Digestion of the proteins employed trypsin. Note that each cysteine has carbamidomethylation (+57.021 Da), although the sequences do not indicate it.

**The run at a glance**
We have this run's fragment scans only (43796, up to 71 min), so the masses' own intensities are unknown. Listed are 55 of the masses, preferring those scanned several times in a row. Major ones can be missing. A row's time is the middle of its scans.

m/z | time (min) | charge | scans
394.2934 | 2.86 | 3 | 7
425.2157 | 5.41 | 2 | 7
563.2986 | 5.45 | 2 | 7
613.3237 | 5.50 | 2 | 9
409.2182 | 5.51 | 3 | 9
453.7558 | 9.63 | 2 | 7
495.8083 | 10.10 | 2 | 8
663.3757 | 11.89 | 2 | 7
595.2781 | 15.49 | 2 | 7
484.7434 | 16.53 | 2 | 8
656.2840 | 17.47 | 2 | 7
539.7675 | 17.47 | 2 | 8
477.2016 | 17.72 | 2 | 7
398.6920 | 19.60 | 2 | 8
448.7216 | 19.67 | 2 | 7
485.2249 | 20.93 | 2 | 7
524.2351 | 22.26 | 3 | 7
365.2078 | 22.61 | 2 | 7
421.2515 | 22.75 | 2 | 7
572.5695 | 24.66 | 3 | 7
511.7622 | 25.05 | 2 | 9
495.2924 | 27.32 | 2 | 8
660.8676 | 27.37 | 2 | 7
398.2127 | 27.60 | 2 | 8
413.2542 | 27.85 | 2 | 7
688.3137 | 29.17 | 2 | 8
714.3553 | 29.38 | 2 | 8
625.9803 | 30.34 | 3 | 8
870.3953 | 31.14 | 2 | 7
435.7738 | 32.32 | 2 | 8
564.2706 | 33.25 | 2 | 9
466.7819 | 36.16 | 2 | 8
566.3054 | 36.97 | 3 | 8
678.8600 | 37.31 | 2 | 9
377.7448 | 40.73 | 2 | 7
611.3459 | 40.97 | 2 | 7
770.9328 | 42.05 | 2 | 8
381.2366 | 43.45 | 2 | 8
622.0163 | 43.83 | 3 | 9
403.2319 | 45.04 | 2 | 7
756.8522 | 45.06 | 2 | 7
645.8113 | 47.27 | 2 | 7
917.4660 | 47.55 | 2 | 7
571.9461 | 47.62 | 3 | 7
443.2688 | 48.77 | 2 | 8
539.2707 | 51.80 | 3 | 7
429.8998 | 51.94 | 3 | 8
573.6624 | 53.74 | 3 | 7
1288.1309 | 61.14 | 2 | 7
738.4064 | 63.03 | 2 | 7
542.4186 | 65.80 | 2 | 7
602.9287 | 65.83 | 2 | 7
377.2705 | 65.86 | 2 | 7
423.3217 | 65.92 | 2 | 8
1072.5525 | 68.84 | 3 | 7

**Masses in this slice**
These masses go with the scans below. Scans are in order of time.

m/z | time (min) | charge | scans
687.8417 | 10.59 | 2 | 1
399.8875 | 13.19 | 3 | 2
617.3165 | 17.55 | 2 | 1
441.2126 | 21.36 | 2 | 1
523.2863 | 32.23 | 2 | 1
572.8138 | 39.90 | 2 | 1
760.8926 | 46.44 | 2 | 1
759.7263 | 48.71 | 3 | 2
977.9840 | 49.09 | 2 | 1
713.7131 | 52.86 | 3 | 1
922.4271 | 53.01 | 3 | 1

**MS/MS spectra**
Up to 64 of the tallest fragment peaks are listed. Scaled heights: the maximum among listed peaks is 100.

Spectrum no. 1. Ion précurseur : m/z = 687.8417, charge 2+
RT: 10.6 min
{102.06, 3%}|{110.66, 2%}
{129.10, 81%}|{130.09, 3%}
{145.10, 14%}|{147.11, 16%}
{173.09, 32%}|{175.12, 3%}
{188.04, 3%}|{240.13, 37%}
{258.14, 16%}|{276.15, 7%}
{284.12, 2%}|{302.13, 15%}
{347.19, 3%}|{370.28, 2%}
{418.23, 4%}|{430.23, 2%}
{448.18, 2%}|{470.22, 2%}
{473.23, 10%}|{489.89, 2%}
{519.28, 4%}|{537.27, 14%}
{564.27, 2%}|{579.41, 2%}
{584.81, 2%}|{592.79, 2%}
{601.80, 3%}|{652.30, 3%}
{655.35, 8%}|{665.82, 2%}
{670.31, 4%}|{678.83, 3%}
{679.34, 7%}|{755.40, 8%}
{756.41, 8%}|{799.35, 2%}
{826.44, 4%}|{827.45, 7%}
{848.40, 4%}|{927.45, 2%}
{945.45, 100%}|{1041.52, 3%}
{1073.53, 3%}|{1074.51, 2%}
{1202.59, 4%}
Match: TAEKPAEETAAEK - 0.99
Peak annotations: y1 (147.11), y2 (276.15), y3 (347.19), y4 (418.23), y5 (519.28), y8 (848.40), y9 (945.45), y9++ (473.23), y10 (1073.53), y10++ (537.27), y11 (1202.59), y11++ (601.80), b2 (173.09), b3 (302.13), b4 (430.23), y1-H2O (129.10), y1-NH3 (130.09), y2-H2O (258.14), y9-H2O (927.45), y11-H2O++ (592.79), b3-H2O (284.12), b9-H2O++ (470.22), a2 (145.10), precursor-H2O++ (678.83), E immonium (102.06)

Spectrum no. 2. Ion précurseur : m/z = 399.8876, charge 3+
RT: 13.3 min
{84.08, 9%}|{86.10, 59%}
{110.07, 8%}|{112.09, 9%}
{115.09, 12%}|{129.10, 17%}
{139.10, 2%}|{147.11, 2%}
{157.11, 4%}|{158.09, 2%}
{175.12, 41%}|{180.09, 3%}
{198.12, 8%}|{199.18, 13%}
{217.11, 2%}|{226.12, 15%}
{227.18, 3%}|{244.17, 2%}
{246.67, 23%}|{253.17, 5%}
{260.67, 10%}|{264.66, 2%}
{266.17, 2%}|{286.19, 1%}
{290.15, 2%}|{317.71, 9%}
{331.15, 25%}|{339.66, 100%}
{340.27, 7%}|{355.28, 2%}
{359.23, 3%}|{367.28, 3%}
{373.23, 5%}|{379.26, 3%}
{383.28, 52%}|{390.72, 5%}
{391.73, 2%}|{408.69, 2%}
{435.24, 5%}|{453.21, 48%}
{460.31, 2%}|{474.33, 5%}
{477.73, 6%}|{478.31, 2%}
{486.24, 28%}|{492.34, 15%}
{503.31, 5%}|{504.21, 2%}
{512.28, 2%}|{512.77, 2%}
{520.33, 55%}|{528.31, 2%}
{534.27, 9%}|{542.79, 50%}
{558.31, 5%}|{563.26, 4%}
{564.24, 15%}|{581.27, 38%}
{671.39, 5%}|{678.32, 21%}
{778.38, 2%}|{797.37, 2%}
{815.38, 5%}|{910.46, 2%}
Match: IIRHPQYDR - 0.99
Peak annotations: y1 (175.12), y2 (290.15), y3 (453.21), y4 (581.27), y5 (678.32), y5++ (339.66), y6 (815.38), y7++ (486.24), y8++ (542.79), b2 (227.18), b3 (383.28), b4 (520.33), b4++ (260.67), b6++ (373.23), b8++ (512.28), y1-H2O (157.11), y1-NH3 (158.09), y4-H2O (563.26), y4-NH3 (564.24), y5-NH3++ (331.15), y6-H2O (797.37), y7-NH3++ (477.73), y8-NH3++ (534.27), b4-NH3 (503.31), a2 (199.18), a3 (355.28), a4 (492.34), internal-PQ-CO (198.12), internal-PQ (226.12), internal-PQYD (504.21), L/I immonium (86.10), H immonium (110.07), R-NH3 immonium (112.09)

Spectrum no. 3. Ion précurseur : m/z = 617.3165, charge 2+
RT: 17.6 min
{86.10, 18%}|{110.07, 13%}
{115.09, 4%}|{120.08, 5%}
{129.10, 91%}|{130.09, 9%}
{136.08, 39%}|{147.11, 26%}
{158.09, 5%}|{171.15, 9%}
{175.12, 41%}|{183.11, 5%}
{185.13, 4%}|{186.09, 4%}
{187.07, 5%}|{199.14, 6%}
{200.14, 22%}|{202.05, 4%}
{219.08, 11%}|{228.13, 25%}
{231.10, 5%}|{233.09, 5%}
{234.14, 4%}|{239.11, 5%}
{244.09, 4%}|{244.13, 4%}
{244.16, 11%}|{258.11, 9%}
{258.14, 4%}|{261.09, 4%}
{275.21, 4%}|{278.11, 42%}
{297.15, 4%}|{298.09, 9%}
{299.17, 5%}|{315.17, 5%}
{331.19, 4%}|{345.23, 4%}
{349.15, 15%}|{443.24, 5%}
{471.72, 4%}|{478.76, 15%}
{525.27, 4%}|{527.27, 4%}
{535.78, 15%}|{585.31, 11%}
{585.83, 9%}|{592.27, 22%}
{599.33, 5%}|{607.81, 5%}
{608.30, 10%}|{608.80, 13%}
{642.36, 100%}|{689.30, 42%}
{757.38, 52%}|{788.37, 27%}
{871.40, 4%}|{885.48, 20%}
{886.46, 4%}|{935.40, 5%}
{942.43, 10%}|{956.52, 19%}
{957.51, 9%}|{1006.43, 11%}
Match: YNAKDPVAAER - 0.90
Peak annotations: y1 (175.12), y6 (642.36), y7 (757.38), y8 (885.48), y8++ (443.24), y9 (956.52), y9++ (478.76), y10++ (535.78), b2 (278.11), b3 (349.15), b5 (592.27), y1-NH3 (158.09), y10-NH3++ (527.27), b2-NH3 (261.09), precursor-NH3++ (608.80), internal-NA (186.09), internal-AK (200.14), internal-KD (244.13), internal-AKD (315.17), Y immonium (136.08)
Likely interfering peptide: GAVAM[Oxidation]VGCNNPK (2+), giving y1 (147.11), b3 (228.13), b4 (299.17), y6 (689.30), y7 (788.37), y8 (935.40)

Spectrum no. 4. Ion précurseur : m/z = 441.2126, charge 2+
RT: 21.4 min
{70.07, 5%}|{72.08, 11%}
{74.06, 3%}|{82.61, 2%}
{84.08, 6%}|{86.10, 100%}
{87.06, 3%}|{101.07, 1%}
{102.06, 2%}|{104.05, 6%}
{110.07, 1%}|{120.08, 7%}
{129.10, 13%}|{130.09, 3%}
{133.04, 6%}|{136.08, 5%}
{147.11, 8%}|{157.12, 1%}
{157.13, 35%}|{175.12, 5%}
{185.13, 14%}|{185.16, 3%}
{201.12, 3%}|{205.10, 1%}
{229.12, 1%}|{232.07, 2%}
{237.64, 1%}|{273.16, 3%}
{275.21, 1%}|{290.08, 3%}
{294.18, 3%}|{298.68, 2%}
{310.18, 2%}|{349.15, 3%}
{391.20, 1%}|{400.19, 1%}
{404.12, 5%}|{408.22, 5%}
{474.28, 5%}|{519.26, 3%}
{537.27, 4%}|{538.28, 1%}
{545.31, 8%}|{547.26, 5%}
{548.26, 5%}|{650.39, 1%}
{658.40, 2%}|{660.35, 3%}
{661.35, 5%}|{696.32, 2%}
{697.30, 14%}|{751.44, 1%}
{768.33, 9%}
Match: LACENFK - 0.95
Peak annotations: y1 (147.11), y2 (294.18), y3 (408.22), y4 (537.27), y5 (697.30), y5++ (349.15), y6 (768.33), b2 (185.13), y1-H2O (129.10), y1-NH3 (130.09), y3-NH3 (391.20), a2 (157.13), internal-AC (232.07), internal-CE (290.08), internal-CEN (404.12), K-NH3 immonium (84.08), L/I immonium (86.10), N immonium (87.06), E immonium (102.06), F immonium (120.08), C(cam) immonium (133.04)

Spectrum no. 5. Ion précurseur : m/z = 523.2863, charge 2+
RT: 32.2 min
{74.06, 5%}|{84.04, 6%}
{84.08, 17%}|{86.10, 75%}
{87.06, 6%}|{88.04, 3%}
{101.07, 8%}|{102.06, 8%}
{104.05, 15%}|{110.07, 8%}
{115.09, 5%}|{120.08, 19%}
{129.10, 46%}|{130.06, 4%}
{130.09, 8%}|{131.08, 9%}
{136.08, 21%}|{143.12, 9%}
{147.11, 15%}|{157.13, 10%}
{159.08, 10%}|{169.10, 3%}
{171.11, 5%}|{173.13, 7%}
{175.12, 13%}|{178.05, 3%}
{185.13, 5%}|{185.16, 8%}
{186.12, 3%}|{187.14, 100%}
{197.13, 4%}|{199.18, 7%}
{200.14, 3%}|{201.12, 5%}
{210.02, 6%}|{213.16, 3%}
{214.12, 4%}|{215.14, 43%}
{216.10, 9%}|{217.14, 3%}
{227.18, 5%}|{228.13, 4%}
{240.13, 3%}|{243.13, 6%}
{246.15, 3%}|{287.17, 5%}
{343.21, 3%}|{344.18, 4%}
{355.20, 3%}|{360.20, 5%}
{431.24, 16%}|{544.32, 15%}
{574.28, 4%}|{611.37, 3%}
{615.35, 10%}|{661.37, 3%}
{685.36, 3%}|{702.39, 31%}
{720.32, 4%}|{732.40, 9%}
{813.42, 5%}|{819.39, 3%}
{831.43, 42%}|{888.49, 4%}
Match: TLESAIANAR - 0.99
Peak annotations: y1 (175.12), y2 (246.15), y3 (360.20), y4 (431.24), y5 (544.32), y6 (615.35), y7 (702.39), y8 (831.43), b2 (215.14), b3 (344.18), y7-NH3 (685.36), y8-H2O (813.42), b2-H2O (197.13), a1 (74.06), a2 (187.14), internal-SA-CO (131.08), internal-AI-CO (157.13), internal-SA (159.08), internal-AI (185.13), internal-LE (243.13), E-H2O immonium (84.04), L/I immonium (86.10), N immonium (87.06), E immonium (102.06)

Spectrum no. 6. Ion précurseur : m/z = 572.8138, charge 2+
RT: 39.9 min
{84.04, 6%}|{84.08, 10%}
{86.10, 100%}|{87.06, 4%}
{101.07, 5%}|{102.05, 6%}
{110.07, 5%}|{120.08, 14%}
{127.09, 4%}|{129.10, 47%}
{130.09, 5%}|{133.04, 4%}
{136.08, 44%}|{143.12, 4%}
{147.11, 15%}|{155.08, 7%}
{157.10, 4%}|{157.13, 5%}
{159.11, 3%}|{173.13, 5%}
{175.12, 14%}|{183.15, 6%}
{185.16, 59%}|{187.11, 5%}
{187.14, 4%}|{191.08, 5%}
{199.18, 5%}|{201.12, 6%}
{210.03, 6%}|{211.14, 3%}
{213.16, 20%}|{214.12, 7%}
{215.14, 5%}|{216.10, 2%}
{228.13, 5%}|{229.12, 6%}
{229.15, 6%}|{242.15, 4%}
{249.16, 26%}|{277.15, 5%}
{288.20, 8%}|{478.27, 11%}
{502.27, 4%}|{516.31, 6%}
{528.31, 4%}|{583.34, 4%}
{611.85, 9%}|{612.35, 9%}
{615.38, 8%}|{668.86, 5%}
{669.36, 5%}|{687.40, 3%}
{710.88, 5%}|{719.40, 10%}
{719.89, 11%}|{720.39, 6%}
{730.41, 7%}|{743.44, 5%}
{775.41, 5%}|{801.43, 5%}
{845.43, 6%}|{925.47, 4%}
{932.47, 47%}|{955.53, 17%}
Match: LVSDDVVEIR - 0.50 / LVSDDVVELR - 0.50
I/L variants: identical fragment masses.
Peak annotations (first sequence): y1 (175.12), y2 (288.20), y4 (516.31), y5 (615.38), y6 (730.41), y7 (845.43), y8 (932.47), b2 (213.16), a2 (185.16), E-H2O immonium (84.04), L/I immonium (86.10), E immonium (102.05)

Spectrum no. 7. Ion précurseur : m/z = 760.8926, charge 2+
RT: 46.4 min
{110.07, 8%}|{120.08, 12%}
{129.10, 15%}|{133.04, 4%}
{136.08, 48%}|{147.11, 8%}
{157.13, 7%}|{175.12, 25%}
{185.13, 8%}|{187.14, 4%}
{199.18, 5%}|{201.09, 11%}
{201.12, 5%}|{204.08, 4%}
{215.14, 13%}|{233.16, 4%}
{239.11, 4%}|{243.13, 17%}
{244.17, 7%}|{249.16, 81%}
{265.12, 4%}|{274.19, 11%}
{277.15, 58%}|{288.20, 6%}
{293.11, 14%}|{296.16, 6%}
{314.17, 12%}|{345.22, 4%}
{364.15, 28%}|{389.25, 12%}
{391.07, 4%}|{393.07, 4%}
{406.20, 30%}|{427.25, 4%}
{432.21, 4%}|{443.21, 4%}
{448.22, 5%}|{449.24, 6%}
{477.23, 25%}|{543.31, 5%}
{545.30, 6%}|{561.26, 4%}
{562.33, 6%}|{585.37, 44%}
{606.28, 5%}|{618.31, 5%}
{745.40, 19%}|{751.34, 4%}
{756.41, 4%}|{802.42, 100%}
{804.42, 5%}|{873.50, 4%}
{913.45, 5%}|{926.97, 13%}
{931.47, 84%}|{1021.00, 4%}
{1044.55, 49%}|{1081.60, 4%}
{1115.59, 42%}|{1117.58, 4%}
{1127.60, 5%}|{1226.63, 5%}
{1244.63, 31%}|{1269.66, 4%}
Match: LYEALEGCPVTIR - 0.99
Peak annotations: y1 (175.12), y2 (288.20), y3 (389.25), y5 (585.37), y6 (745.40), y7 (802.42), y8 (931.47), y9 (1044.55), y10 (1115.59), y11 (1244.63), b2 (277.15), b3 (406.20), b4 (477.23), y8-H2O (913.45), y11-H2O (1226.63), a2 (249.16), a4 (449.24), internal-AL-CO (157.13), internal-AL (185.13), internal-TI-CO (187.14), internal-EA (201.09), internal-VT (201.12), internal-TI (215.14), internal-LE (243.13), internal-YE-CO (265.12), internal-YE (293.11), internal-EAL-H2O (296.16), internal-EAL (314.17), internal-YEA (364.15), internal-EALE (443.21), C(cam) immonium (133.04), Y immonium (136.08)

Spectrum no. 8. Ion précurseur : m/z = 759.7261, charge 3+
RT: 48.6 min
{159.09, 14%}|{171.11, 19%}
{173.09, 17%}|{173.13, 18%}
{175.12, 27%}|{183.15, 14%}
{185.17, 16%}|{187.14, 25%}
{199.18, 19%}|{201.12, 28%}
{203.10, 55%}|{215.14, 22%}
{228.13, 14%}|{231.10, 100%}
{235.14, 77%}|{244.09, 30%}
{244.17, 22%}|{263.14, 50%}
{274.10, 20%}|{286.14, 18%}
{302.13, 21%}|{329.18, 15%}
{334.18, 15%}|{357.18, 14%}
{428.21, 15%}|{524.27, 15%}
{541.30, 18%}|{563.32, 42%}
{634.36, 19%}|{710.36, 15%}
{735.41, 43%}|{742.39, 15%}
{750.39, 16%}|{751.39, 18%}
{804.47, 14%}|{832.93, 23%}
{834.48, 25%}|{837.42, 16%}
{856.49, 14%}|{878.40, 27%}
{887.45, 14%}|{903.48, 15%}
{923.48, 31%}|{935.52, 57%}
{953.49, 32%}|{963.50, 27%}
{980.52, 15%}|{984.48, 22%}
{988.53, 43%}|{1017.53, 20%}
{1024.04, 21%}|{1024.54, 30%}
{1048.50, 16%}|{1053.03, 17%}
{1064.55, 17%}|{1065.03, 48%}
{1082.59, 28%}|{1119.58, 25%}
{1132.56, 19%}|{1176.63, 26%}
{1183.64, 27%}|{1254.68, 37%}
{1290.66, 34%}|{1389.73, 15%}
Match: TEAPTLFQVNGPVGYQNWKK - 0.90
Peak annotations: y7 (923.48), y9 (1119.58), y10 (1176.63), y11 (1290.66), y12 (1389.73), y14++ (832.93), y17++ (988.53), y18++ (1024.04), b2 (231.10), b3 (302.13), b7-H2O (742.39), a2 (203.10), W immonium (159.09), y18++ iso1 (1024.54)

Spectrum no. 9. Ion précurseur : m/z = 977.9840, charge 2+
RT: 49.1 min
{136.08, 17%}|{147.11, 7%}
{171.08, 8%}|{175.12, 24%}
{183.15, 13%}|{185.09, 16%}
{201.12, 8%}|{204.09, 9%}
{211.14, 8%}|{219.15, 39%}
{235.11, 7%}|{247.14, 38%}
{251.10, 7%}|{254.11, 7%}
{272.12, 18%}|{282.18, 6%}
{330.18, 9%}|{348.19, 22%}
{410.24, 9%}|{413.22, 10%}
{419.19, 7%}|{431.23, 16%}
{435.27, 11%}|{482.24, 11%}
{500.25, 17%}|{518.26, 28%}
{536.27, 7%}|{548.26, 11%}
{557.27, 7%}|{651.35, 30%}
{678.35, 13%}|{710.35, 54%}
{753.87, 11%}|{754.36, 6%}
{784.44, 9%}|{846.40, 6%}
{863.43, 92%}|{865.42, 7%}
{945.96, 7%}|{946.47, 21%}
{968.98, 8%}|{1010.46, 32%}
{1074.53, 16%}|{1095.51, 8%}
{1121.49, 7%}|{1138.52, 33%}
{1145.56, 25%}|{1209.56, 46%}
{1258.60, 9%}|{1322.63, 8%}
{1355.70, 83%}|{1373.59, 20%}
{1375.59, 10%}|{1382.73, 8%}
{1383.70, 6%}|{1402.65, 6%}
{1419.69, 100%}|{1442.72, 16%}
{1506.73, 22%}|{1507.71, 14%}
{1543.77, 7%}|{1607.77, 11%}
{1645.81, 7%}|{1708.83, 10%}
Match: FVTTSPIAQM[Oxidation]PDSEFIR - 0.99
Peak annotations: y1 (175.12), y3 (435.27), y5 (651.35), y7 (863.43), y8 (1010.46), y9 (1138.52), y10 (1209.56), y11 (1322.63), y12 (1419.69), y12++ (710.35), y13 (1506.73), y13++ (753.87), y14 (1607.77), y15 (1708.83), b2 (247.14), b3 (348.19), b5 (536.27), y7-NH3 (846.40), y9-NH3 (1121.49), y10-CH4SO (1145.56), y12-CH4SO (1355.70), y12-CH4SO++ (678.35), y13-CH4SO (1442.72), y14-CH4SO (1543.77), b3-H2O (330.18), b4-H2O (431.23), b5-H2O (518.26), b10-H2O (1074.53), a2 (219.15), precursor-H2O++ (968.98), internal-PI-CO (183.15), internal-SP (185.09), internal-VT (201.12), internal-PI (211.14), internal-PIA (282.18), internal-PIAQ (410.24), internal-PIAQM[Oxidation] (557.27)

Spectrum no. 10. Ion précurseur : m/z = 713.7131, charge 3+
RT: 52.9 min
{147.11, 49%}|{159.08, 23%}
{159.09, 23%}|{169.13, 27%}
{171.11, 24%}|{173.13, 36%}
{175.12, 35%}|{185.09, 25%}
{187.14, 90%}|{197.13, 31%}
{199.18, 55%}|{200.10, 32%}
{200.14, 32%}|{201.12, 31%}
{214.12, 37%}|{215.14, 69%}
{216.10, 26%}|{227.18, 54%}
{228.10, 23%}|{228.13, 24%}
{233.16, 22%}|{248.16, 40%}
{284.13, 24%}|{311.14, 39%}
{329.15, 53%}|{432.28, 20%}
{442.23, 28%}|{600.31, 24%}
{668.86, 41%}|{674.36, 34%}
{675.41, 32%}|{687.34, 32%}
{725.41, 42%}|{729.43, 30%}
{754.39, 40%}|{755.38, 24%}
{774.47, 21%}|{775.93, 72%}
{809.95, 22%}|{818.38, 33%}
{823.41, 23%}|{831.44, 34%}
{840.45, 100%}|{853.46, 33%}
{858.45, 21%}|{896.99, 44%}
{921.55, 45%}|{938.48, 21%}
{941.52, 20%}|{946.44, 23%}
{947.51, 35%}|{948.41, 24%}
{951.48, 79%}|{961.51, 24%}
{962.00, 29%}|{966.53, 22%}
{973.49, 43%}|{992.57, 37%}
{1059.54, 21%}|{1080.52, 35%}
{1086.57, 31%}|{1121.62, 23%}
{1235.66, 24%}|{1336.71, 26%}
Match: SGTTLETLTNEAFVKDALTK - 0.99
Peak annotations: y1 (147.11), y2 (248.16), y4 (432.28), y6 (675.41), y7 (774.47), y8 (921.55), y9 (992.57), y10 (1121.62), y11 (1235.66), y12 (1336.71), y12++ (668.86), y13++ (725.41), y14++ (775.93), y15++ (840.45), y16++ (896.99), y17++ (947.51), y15-H2O++ (831.44), b3-H2O (228.10), b4-H2O (329.15), b5-H2O (442.23)

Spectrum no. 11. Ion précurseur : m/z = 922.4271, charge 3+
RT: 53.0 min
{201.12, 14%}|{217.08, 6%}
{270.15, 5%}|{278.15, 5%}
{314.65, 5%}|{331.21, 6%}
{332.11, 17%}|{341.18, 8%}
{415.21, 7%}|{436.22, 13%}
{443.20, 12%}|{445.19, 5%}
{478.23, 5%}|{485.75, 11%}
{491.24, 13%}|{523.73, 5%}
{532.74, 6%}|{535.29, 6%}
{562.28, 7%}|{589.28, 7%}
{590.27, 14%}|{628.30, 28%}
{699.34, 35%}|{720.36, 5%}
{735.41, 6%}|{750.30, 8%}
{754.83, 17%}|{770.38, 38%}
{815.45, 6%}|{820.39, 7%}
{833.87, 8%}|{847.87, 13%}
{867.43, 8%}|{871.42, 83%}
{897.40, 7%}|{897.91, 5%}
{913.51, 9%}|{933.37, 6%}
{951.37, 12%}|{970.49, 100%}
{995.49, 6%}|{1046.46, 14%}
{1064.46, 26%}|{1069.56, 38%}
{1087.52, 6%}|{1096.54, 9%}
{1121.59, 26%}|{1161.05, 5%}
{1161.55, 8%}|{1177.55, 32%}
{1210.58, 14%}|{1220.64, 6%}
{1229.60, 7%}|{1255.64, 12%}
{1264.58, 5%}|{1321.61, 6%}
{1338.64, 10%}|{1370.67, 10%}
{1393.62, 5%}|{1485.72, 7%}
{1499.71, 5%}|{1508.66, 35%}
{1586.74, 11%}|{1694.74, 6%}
Match: TGFHFCGGSLISEDWVVTAAHCGVR as its M+2 isotope - 0.99
Peak annotations: y3 (331.21), y4 (491.24), y5 (628.30), y5++ (314.65), y6 (699.34), y7 (770.38), y8 (871.42), y8++ (436.22), y9 (970.49), y9++ (485.75), y10 (1069.56), y10++ (535.29), y11 (1255.64), y12 (1370.67), y13 (1499.71), y14 (1586.74), y20++ (1087.52), y21++ (1161.05), b4 (443.20), b5 (590.27), b6 (750.30), b10 (1064.46), b10++ (532.74), b11 (1177.55), b11++ (589.28), b12 (1264.58), b13 (1393.62), b14 (1508.66), b14++ (754.83), b15 (1694.74), b15++ (847.87), b16++ (897.40), b9-H2O (933.37), b10-H2O (1046.46), b10-H2O++ (523.73), a3 (278.15), a4 (415.21), a5 (562.28), internal-SL (201.12), internal-SE (217.08), internal-SED (332.11), internal-ISED (445.19), y21++ iso1 (1161.55)

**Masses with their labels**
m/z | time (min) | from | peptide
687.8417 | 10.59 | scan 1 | TAEKPAEETAAEK
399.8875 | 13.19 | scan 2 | IIRHPQYDR
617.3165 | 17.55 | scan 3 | YNAKDPVAAER
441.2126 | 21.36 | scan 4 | LACENFK
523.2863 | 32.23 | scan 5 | TLESAIANAR
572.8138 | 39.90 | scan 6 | LVSDDVVEIR (I or L uncertain)
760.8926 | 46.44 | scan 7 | LYEALEGCPVTIR
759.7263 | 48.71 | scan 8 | TEAPTLFQVNGPVGYQNWKK
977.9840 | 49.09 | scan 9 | FVTTSPIAQM[Oxidation]PDSEFIR
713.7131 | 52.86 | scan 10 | SGTTLETLTNEAFVKDALTK
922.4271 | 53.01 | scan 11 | TGFHFCGGSLISEDWVVTAAHCGVR as its M+2 isotope